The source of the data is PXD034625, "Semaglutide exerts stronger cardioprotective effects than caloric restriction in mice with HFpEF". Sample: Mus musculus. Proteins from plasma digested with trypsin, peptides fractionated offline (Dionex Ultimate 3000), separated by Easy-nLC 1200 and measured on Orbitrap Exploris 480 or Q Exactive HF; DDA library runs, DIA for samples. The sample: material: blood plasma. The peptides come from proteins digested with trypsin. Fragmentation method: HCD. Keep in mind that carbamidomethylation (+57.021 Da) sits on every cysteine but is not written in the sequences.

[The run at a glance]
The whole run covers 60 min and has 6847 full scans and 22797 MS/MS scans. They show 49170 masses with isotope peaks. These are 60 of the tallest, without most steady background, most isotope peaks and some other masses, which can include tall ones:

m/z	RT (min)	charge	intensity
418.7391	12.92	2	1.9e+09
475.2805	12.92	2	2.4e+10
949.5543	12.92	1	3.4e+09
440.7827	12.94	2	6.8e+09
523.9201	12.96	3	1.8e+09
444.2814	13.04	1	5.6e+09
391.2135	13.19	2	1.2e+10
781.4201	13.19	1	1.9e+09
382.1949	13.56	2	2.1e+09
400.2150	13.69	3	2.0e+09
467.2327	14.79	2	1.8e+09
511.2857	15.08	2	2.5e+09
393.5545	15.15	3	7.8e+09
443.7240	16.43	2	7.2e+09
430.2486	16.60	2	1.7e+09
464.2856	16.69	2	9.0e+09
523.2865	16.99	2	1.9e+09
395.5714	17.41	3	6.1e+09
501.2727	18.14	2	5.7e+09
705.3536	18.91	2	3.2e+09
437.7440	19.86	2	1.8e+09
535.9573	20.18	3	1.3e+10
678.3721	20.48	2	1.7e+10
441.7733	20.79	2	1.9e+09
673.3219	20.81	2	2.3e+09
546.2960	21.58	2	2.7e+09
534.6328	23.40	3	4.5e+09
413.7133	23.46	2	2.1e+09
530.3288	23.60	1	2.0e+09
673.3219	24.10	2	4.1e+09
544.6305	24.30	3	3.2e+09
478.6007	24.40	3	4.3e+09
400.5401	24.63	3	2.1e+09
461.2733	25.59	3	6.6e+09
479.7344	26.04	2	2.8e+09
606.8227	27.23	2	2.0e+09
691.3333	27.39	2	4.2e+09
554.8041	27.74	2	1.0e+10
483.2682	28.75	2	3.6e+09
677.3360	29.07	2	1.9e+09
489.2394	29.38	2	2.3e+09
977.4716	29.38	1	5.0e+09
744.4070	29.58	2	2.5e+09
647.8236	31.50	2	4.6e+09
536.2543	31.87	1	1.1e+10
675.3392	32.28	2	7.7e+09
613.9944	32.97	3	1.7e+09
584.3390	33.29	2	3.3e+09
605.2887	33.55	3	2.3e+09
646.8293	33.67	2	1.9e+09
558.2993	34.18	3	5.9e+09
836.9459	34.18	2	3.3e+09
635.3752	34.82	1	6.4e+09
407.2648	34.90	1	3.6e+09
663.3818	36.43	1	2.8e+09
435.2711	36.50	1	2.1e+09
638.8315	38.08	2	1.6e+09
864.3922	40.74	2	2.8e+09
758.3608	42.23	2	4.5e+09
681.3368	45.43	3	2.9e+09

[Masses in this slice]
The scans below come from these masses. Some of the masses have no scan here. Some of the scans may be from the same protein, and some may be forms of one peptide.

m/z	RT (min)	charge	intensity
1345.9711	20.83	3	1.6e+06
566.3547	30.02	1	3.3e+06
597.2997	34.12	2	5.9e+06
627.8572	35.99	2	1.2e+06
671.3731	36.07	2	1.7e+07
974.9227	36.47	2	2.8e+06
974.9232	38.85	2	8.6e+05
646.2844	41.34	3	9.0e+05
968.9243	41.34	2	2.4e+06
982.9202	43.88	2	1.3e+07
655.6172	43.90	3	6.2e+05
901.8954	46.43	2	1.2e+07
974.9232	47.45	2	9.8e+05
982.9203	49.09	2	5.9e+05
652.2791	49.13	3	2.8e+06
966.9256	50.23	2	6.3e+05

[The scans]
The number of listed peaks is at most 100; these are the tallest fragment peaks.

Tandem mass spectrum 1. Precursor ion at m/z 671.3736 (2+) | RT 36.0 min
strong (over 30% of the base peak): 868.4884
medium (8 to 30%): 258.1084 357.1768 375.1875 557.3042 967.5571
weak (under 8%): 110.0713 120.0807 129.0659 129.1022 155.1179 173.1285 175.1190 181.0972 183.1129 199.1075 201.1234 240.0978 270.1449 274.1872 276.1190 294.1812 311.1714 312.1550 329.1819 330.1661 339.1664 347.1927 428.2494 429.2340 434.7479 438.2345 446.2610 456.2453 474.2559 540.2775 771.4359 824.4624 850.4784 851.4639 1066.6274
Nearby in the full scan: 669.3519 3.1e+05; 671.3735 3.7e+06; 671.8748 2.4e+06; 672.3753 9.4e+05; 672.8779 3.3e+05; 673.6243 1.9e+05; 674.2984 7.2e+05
Top candidate: SSTVVPTLPGEVR
Assignment confidence: 99%
Ion assignments: 868.4884 y8 | 357.1768 b4-18 | 258.1084 b3-18 | 967.5571 y9 | 375.1875 b4 | 557.3042 y5 | 276.1190 b3 | 434.7479 y8^2+ | 347.1927 a4 | 274.1872 y2 | 201.1234 internal-TV | 771.4359 y7 | 540.2775 y5-17 | 850.4784 y8-18 | 175.1190 y1 | 851.4639 y8-17 | 456.2453 b5-18 | 446.2610 a5 | 1066.6274 y10 | 474.2559 b5 | 173.1285 internal-TV-28 | 183.1129 internal-TV-18 | 199.1075 internal-PT | 181.0972 internal-PT-18

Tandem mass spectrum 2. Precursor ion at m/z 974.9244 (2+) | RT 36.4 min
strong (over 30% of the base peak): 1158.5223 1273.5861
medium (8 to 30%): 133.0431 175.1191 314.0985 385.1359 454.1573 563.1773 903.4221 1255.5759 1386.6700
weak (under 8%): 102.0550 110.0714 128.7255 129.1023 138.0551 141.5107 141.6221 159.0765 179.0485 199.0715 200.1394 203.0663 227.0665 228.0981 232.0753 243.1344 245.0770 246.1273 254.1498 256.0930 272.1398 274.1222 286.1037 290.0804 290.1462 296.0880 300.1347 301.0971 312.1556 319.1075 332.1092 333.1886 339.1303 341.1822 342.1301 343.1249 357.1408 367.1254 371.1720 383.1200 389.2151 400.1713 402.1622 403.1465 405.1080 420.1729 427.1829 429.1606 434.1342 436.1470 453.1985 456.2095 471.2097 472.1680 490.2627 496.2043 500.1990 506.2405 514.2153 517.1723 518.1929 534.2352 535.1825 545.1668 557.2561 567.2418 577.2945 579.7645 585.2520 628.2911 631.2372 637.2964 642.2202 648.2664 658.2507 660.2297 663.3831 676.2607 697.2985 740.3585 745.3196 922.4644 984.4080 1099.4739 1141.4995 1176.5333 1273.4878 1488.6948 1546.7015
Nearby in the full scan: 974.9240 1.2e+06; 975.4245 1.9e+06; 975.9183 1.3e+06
Top candidate: EDSACIPW(+15.99)AYYSTVDR
Assignment confidence: 75%
Lower-ranked matches: another sequence or form, probability 25%
Ion assignments: 1273.5861 y10 | 1158.5223 y9-18 | 1255.5759 y10-18 | 175.1191 y1 | 385.1359 b4-18 | 133.0431 imm. C(cam) | 563.1773 b5 | 314.0985 b3-18 | 1386.6700 y11 | 903.4221 y7 | 740.3585 y6 | 319.1075 internal-SAC | 545.1668 b5-18 | 1176.5333 y9 | 246.1273 internal-CI-28 | 403.1465 b4 | 332.1092 b3 | 1546.7015 y12 | 637.2964 y10^2+ | 577.2945 y5 | 300.1347 internal-PW(+15.99) | 245.0770 b2 | 232.0753 internal-AC | 371.1720 internal-CIP | 434.1342 internal-DSAC | 648.2664 a6 | 274.1222 internal-CI | 159.0765 internal-SA | 102.0550 a1 | 676.2607 b6 | 535.1825 a5 | 227.0665 b2-18 | 290.1462 y2 | 579.7645 y9-18^2+ | 534.2352 internal-PW(+15.99)AY | 628.2911 y10-18^2+ | 490.2627 y4 | 658.2507 b6-18 | 301.0971 internal-SAC-18 | 389.2151 y3 | 272.1398 internal-PW(+15.99)-28 | 203.0663 internal-DS | 697.2985 internal-PW(+15.99)AYY

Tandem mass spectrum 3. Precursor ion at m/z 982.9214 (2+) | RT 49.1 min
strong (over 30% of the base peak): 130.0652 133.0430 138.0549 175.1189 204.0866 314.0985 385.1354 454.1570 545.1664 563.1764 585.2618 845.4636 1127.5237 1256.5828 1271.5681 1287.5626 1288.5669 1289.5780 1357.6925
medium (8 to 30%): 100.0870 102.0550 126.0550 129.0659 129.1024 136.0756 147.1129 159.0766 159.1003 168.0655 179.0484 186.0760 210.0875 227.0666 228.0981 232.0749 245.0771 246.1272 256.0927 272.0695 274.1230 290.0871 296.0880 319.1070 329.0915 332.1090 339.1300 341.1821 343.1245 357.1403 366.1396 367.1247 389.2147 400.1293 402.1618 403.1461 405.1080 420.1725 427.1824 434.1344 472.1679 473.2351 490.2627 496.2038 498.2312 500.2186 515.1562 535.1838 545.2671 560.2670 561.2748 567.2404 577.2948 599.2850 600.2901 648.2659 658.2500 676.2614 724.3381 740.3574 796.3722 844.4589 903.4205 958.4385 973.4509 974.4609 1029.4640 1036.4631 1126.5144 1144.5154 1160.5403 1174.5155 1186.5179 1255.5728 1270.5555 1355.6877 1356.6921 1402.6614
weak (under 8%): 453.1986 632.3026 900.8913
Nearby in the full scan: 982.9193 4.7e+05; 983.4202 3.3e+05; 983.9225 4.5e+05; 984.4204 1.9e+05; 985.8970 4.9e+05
Top candidate: EDSACIPW(+31.99)AYYSTVDR
Assignment confidence: 60%
Lower-ranked matches: another sequence or form, probability 40%
Ion assignments: 1289.5780 y10 | 175.1189 y1 | 385.1354 b4-18 | 133.0430 imm. C(cam) | 1271.5681 y10-18 | 563.1764 b5 | 314.0985 b3-18 | 545.1664 b5-18 | 473.2351 y4-17 | 676.2614 b6 | 974.4609 y8 | 332.1090 b3 | 403.1461 b4 | 319.1070 internal-SAC | 648.2659 a6 | 577.2948 y5 | 1174.5155 y9-18 | 903.4205 y7 | 245.0771 b2 | 490.2627 y4 | 740.3574 y6 | 658.2500 b6-18 | 560.2670 y5-17 | 102.0550 a1 | 389.2147 y3 | 1402.6614 y11 | 434.1344 internal-DSAC | 227.0666 b2-18 | 535.1838 a5 | 136.0756 imm. Y

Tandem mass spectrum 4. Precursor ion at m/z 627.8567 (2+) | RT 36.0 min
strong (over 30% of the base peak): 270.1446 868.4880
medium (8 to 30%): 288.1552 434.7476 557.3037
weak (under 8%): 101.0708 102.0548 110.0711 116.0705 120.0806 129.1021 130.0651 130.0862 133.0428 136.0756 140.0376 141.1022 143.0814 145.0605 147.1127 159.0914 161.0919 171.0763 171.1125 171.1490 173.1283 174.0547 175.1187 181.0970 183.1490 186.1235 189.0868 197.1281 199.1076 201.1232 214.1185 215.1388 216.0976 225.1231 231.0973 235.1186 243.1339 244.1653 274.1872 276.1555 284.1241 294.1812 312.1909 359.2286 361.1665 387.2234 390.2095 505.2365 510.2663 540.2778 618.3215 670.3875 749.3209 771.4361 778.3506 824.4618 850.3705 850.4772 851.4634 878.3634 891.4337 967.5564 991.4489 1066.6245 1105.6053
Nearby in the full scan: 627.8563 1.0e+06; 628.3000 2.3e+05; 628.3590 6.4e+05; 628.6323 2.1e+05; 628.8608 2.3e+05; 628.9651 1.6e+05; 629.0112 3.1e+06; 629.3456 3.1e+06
Compared with scan 1, the neutral mass is about 87.03 Da lighter. Shared peaks include that scan's y1, y2, y5, y7, y8, y8^2+, y9 and y10. Moved by the same mass: scan 1's b3 to 189.0868 (b2 here), b4 to 288.1552 (b3 here), b5 to 387.2234 (b4 here).
Top candidate: STVVPTLPGEVR
Assignment confidence: 99%
Ion assignments: 868.4880 y8 | 270.1446 b3-18 | 288.1552 b3 | 557.3037 y5 | 434.7476 y8^2+ | 967.5564 y9 | 189.0868 b2 | 771.4361 y7 | 175.1187 y1 | 171.0763 b2-18 | 670.3875 y6 | 102.0548 imm. E | 274.1872 y2 | 540.2778 y5-17 | 201.1232 internal-TV | 387.2234 b4 | 199.1076 internal-PT | 294.1812 internal-PTL-18 | 850.4772 y8-18 | 181.0970 internal-PT-18 | 359.2286 a4 | 851.4634 y8-17 | 173.1283 internal-TV-28 | 1066.6245 y10 | 215.1388 internal-TL | 161.0919 a2 | 197.1281 internal-VP | 312.1909 internal-PTL | 171.1125 internal-PT-28 | 284.1241 internal-PGE

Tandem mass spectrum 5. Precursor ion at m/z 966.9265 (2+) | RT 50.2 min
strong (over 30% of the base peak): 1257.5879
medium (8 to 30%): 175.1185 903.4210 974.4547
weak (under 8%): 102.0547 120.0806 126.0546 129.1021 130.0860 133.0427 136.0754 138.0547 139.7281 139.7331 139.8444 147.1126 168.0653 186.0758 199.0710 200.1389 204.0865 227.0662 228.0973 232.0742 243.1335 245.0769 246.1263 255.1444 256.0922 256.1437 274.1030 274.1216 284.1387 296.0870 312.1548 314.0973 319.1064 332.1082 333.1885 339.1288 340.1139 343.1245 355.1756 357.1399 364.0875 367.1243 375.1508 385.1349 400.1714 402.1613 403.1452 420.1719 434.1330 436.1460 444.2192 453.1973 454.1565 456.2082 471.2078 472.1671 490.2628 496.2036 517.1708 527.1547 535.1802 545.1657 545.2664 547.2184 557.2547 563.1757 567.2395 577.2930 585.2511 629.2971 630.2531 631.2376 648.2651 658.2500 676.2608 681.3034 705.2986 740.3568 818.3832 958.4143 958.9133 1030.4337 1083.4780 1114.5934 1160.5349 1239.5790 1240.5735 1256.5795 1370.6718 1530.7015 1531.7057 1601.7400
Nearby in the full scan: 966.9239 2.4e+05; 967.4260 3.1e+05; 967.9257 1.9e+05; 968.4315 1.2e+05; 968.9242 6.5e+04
Top candidate: EDSACIPWAYYSTVDR
Assignment confidence: 99%
Ion assignments: 1257.5879 y10 | 175.1185 y1 | 903.4210 y7 | 974.4547 y8 | 385.1349 b4-18 | 1370.6718 y11 | 1160.5349 y9 | 545.1657 b5-18 | 740.3568 y6 | 314.0973 b3-18 | 563.1757 b5 | 648.2651 a6 | 1531.7057 y12 iso1 | 133.0427 imm. C(cam) | 577.2930 y5 | 246.1263 internal-CI-28 | 1530.7015 y12 | 676.2608 b6 | 355.1756 internal-PWA | 1240.5735 y10-18 iso1 | 232.0742 internal-AC | 629.2971 y10^2+ | 256.0922 internal-DSA-18 | 332.1082 b3 | 958.9133 prec-17^2+ iso1 | 1239.5790 y10-18 | 284.1387 internal-PW | 256.1437 internal-PW-28 | 403.1452 b4 | 274.1216 internal-CI | 658.2500 b6-18 | 958.4143 prec-17^2+ | 434.1330 internal-DSAC | 681.3034 internal-PWAYY | 1601.7400 y13 | 102.0547 a1 | 319.1064 internal-SAC | 245.0769 b2 | 274.1030 internal-DSA | 557.2547 internal-CIPW | 227.0662 b2-18 | 375.1508 a4 | 136.0754 imm. Y | 1030.4337 b9 | 490.2628 y4 | 535.1802 a5

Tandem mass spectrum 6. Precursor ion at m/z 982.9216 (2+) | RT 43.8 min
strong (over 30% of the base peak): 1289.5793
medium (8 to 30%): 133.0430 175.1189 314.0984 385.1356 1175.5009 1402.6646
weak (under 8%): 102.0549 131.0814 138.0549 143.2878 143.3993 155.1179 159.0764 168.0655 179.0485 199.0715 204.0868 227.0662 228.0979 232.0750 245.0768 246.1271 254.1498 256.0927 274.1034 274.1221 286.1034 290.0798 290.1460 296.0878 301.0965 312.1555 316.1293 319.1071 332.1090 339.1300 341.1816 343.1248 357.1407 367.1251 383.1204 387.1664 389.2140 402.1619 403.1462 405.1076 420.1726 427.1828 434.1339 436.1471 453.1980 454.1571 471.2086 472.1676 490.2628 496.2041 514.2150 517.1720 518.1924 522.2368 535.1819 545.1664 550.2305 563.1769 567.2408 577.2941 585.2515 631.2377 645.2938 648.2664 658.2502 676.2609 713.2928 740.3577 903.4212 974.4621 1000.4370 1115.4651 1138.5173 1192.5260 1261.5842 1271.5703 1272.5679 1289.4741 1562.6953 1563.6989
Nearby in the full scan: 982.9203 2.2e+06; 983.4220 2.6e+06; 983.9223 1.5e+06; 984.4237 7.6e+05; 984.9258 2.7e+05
Relative to scan 5, this peptide measures about 31.99 Da heavier. Shared peaks include that scan's b5, b6, y1, y4, y5, y6, y7 and y8. Shifted by that mass, divided by the ion's charge: scan 5's y9 to 1192.5260, y10 to 1289.5793, y10^2+ to 645.2938, y11 to 1402.6646, y12 to 1562.6953.
Top candidate: EDSACIPW(+31.99)AYYSTVDR
Assignment confidence: 90%
Ion assignments: 1289.5793 y10 | 175.1189 y1 | 385.1356 b4-18 | 1402.6646 y11 | 133.0430 imm. C(cam) | 314.0984 b3-18 | 1175.5009 y9-17 | 563.1769 b5 | 740.3577 y6 | 246.1271 internal-CI-28 | 1563.6989 y12 iso1 | 903.4212 y7 | 1562.6953 y12 | 577.2941 y5 | 974.4621 y8 | 645.2938 y10^2+ | 403.1462 b4 | 332.1090 b3 | 545.1664 b5-18 | 319.1071 internal-SAC | 1272.5679 y10-18 iso1 | 1271.5703 y10-18 | 245.0768 b2 | 232.0750 internal-AC | 1192.5260 y9 | 387.1664 internal-PW(+31.99)A | 316.1293 internal-PW(+31.99) | 102.0549 a1 | 550.2305 internal-PW(+31.99)AY | 256.0927 internal-DSA-18 | 227.0662 b2-18 | 159.0764 internal-SA | 490.2628 y4 | 274.1221 internal-CI | 290.1460 y2 | 434.1339 internal-DSAC | 535.1819 a5 | 676.2609 b6 | 648.2664 a6 | 389.2140 y3 | 658.2502 b6-18 | 713.2928 internal-PW(+31.99)AYY | 301.0965 internal-SAC-18 | 131.0814 internal-SA-28 | 274.1034 internal-DSA

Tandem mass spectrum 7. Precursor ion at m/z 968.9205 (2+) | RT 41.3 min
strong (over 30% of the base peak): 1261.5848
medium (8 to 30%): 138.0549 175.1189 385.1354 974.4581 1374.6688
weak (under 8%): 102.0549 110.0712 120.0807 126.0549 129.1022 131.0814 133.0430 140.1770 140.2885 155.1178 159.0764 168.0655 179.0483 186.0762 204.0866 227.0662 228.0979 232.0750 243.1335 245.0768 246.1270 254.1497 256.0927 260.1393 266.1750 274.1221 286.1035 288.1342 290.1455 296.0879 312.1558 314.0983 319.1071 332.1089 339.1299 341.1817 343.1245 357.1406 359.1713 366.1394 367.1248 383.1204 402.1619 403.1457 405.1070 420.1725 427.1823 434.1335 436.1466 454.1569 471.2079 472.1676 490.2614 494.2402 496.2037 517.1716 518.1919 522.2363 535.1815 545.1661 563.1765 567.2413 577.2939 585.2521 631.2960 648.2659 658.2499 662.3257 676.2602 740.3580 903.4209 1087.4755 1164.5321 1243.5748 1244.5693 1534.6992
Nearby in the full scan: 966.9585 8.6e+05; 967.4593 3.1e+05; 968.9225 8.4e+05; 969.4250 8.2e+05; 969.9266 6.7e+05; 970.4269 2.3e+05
Relative to scan 5, the neutral mass is about 3.99 Da heavier. Recurring here: scan 5's b5, b6, y1, y4, y5, y6, y7 and y8. Shifted by that mass, divided by the ion's charge: that scan's y9 to 1164.5321, y10 to 1261.5848, y10^2+ to 631.2960, y11 to 1374.6688, y12 to 1534.6992.
Top candidate: EDSACIPW(+3.99)AYYSTVDR
Assignment confidence: 90%
Ion assignments: 1261.5848 y10 | 175.1189 y1 | 385.1354 b4-18 | 1374.6688 y11 | 974.4581 y8 | 133.0430 imm. C(cam) | 631.2960 y10^2+ | 314.0983 b3-18 | 903.4209 y7 | 563.1765 b5 | 740.3580 y6 | 1534.6992 y12 | 288.1342 internal-PW(+3.99) | 246.1270 internal-CI-28 | 545.1661 b5-18 | 577.2939 y5 | 332.1089 b3 | 319.1071 internal-SAC | 403.1457 b4 | 1164.5321 y9 | 245.0768 b2 | 232.0750 internal-AC | 359.1713 internal-PW(+3.99)A | 1244.5693 y10-17 | 1243.5748 y10-18 | 102.0549 a1 | 159.0764 internal-SA | 522.2363 internal-PW(+3.99)AY | 648.2659 a6 | 274.1221 internal-CI | 535.1815 a5 | 434.1335 internal-DSAC | 290.1455 y2 | 490.2614 y4 | 227.0662 b2-18 | 676.2602 b6 | 658.2499 b6-18 | 260.1393 internal-PW(+3.99)-28 | 131.0814 internal-SA-28

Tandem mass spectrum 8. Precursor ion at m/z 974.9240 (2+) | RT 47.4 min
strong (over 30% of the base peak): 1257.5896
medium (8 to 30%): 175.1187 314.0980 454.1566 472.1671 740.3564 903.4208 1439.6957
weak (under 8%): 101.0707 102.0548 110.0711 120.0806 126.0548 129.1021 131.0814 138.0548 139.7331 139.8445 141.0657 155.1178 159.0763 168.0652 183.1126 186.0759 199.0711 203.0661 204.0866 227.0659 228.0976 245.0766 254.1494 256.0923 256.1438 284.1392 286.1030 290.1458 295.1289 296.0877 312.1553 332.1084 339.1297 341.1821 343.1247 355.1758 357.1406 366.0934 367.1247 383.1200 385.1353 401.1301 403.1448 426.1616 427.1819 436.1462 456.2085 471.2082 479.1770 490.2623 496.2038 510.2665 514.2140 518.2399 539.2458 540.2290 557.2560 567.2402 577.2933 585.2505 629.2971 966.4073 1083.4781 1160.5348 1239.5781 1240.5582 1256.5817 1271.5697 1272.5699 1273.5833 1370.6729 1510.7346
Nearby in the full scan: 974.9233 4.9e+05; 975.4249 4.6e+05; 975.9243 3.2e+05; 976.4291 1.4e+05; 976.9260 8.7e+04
Top candidate: no confident match

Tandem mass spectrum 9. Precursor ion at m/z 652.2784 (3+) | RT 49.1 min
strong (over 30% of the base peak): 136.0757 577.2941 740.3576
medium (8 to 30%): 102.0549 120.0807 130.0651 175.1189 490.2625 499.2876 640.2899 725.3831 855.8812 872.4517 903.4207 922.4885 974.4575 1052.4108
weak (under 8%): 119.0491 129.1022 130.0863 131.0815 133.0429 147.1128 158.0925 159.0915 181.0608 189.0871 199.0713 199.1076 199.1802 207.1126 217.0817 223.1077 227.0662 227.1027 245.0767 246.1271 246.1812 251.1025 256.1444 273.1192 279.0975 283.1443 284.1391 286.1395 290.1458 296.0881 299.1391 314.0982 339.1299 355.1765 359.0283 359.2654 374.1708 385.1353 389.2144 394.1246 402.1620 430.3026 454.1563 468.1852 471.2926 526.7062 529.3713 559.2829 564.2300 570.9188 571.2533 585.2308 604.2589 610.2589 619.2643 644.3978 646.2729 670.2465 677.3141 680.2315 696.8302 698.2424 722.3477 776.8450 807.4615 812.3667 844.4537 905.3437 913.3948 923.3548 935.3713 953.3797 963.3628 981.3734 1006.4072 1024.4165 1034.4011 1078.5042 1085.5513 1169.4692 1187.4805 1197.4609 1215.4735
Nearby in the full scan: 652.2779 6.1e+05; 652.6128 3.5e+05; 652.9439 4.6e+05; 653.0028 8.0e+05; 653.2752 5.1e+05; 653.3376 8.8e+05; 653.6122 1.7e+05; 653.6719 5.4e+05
Top candidate: unassigned

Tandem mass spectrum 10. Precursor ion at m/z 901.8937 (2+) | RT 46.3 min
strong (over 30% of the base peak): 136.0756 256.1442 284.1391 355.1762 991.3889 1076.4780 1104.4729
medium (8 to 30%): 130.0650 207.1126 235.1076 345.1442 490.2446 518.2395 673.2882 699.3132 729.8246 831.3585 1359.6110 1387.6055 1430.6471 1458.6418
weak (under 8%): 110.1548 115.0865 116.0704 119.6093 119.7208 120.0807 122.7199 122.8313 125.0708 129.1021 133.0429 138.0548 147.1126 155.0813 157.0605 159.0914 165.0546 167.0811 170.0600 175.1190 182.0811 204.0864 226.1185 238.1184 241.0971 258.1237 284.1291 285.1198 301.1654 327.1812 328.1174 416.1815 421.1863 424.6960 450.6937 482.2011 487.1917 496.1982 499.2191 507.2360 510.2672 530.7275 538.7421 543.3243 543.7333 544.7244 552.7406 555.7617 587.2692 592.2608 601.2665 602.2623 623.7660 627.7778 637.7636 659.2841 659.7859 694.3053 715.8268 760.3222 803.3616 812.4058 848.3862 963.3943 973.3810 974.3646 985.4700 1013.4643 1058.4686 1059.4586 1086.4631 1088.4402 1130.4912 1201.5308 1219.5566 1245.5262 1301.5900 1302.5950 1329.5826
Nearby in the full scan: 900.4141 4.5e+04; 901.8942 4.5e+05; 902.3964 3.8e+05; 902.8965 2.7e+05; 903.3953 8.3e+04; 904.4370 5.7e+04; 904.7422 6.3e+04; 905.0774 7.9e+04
Top candidate: SGAGREDSACIPWAYY
Assignment confidence: 99%
Ion assignments: 1076.4780 a11 | 1104.4729 b11 | 355.1762 internal-PWA | 136.0756 imm. Y | 991.3889 b10 | 699.3132 y5 | 345.1442 y2 | 1458.6418 b14 | 518.2395 internal-PWAY | 673.2882 b7 | 1430.6471 a14 | 729.8246 b14^2+ | 831.3585 b9 | 1359.6110 a13 | 1387.6055 b13 | 601.2665 b12^2+ | 963.3943 a10 | 133.0429 imm. C(cam) | 496.1982 b10^2+ | 694.3053 b13^2+ | 182.0811 y1 | 159.0914 imm. W | 552.7406 b11^2+ | 760.3222 b8 | 602.2623 y4 | 416.1815 y3 | 421.1863 internal-WAY | 803.3616 a9 | 1086.4631 b11-18 | 974.3646 b10-17 | 487.1917 b10-18^2+ | 1130.4912 y9 | 543.7333 b11-18^2+ | 1201.5308 b12 | 1245.5262 y10 | 973.3810 b10-18 | 592.2608 b12-18^2+

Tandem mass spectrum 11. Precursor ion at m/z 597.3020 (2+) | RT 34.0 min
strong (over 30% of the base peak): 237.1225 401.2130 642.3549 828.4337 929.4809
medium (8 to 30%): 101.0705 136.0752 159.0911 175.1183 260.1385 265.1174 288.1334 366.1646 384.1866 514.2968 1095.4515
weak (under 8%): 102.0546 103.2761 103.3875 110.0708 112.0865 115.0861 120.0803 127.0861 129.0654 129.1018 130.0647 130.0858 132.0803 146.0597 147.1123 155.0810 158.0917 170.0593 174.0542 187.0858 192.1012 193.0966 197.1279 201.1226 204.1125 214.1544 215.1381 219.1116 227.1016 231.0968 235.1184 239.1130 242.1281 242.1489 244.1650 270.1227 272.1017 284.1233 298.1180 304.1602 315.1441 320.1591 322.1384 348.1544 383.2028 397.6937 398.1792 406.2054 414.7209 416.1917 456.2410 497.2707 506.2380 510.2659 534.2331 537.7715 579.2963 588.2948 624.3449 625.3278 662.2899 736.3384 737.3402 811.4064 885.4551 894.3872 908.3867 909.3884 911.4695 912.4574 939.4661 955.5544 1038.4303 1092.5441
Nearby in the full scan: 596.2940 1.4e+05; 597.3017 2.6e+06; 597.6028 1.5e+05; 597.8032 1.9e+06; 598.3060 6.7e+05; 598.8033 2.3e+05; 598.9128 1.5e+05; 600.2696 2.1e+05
Top candidate: TYTWQIPER
Assignment confidence: 99%
Ion assignments: 237.1225 a2 | 929.4809 y7 | 642.3549 y5 | 828.4337 y6 | 401.2130 y3 | 514.2968 y4 | 265.1174 b2 | 175.1183 y1 | 136.0752 imm. Y | 101.0705 imm. Q | 159.0911 imm. W | 260.1385 internal-TW-28 | 384.1866 y3-17 | 288.1334 internal-TW | 366.1646 b3 | 625.3278 y5-17 | 416.1917 internal-TWQ | 348.1544 b3-18 | 315.1441 internal-WQ | 624.3449 y5-18 | 102.0546 imm. E | 534.2331 b4-18 | 911.4695 y7-18 | 270.1227 internal-TW-18 | 537.7715 y8-18^2+ | 912.4574 y7-17 | 112.0865 imm. R-17 | 1092.5441 y8 | 497.2707 y4-17 | 227.1016 internal-PE | 158.0917 y1-17 | 662.2899 b5-18 | 406.2054 y6-17^2+ | 304.1602 y2 | 414.7209 y6^2+ | 811.4064 y6-17 | 588.2948 prec-18^2+ | 456.2410 y7-18^2+ | 214.1544 internal-QI-28 | 398.1792 internal-TWQ-18 | 383.2028 y3-18 | 242.1489 internal-QI

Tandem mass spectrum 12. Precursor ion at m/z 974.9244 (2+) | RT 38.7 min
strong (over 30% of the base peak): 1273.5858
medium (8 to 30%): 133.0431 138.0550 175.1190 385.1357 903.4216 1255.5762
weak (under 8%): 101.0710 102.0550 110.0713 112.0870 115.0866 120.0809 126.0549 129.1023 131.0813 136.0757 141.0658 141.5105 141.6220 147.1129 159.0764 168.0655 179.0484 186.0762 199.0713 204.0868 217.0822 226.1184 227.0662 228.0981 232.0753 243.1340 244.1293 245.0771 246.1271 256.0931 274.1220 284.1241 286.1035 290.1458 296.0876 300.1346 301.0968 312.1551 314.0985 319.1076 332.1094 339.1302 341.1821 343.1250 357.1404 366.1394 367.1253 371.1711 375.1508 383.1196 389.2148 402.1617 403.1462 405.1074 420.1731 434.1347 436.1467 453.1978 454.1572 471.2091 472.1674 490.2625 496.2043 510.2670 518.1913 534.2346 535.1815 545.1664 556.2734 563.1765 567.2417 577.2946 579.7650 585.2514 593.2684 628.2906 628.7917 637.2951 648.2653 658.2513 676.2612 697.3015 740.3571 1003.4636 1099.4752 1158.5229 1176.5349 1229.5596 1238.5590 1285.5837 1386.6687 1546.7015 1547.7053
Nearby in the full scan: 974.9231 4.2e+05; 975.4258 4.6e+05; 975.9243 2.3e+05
Compared with scan 5, this peptide measures about 16.00 Da heavier. The peaks in common include scan 5's b4, b5, b6, y1, y4, y5, y6 and y7. Shifted by that mass, divided by the ion's charge: scan 5's y9 to 1176.5349, y10 to 1273.5858, y10^2+ to 637.2951, y11 to 1386.6687, y12 to 1546.7015.
Top candidate: EDSACIPW(+15.99)AYYSTVDR
Assignment confidence: 75%
Lower-ranked matches: another sequence or form, probability 25%
Ion assignments: 1273.5858 y10 | 175.1190 y1 | 385.1357 b4-18 | 1255.5762 y10-18 | 903.4216 y7 | 133.0431 imm. C(cam) | 314.0985 b3-18 | 563.1765 b5 | 1386.6687 y11 | 1158.5229 y9-18 | 740.3571 y6 | 545.1664 b5-18 | 1176.5349 y9 | 332.1094 b3 | 246.1271 internal-CI-28 | 319.1076 internal-SAC | 1547.7053 y12 iso1 | 577.2946 y5 | 403.1462 b4 | 1546.7015 y12 | 300.1346 internal-PW(+15.99) | 371.1711 internal-PW(+15.99)A | 245.0771 b2 | 637.2951 y10^2+ | 232.0753 internal-AC | 159.0764 internal-SA | 136.0757 imm. Y | 102.0550 a1 | 434.1347 internal-DSAC | 274.1220 internal-CI | 490.2625 y4 | 658.2513 b6-18 | 227.0662 b2-18 | 579.7650 y9-18^2+ | 628.7917 y10-18^2+ iso1 | 534.2346 internal-PW(+15.99)AY | 290.1458 y2 | 301.0968 internal-SAC-18 | 217.0822 a2 | 648.2653 a6 | 375.1508 a4 | 697.3015 internal-PW(+15.99)AYY | 676.2612 b6 | 112.0870 imm. R-17 | 389.2148 y3 | 628.2906 y10-18^2+ | 535.1815 a5 | 141.0658 internal-SA-18 | 131.0813 internal-SA-28

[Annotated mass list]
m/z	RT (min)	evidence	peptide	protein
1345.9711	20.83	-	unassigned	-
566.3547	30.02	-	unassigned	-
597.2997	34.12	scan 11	TYTWQIPER	Cp
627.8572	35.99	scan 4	STVVPTLPGEVR	Cp
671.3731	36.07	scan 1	SSTVVPTLPGEVR	Cp
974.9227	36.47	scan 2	EDSACIPW(+15.99)AYYSTVDR (uncertain)	Cp, if the peptide is right
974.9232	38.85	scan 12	EDSACIPW(+15.99)AYYSTVDR (uncertain)	Cp, if the peptide is right
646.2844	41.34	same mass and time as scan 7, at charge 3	EDSACIPW(+3.99)AYYSTVDR	Cp
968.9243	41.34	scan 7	EDSACIPW(+3.99)AYYSTVDR	Cp
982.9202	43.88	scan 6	EDSACIPW(+31.99)AYYSTVDR	Cp
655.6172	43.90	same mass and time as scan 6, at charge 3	EDSACIPW(+31.99)AYYSTVDR	Cp
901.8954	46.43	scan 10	SGAGREDSACIPWAYY	Cp
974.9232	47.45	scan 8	unassigned	-
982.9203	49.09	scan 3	EDSACIPW(+31.99)AYYSTVDR (uncertain)	Cp, if the peptide is right
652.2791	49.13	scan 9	unassigned	-
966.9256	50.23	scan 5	EDSACIPWAYYSTVDR	Cp

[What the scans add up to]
- Scans 1, 4, 5, 6, 7, 10 and 11: 5 peptides of Ceruloplasmin (Cp, Q61147). These scans cover residues 838-880 of its 1061 residues. Scans 2, 3 and 12 may belong here too.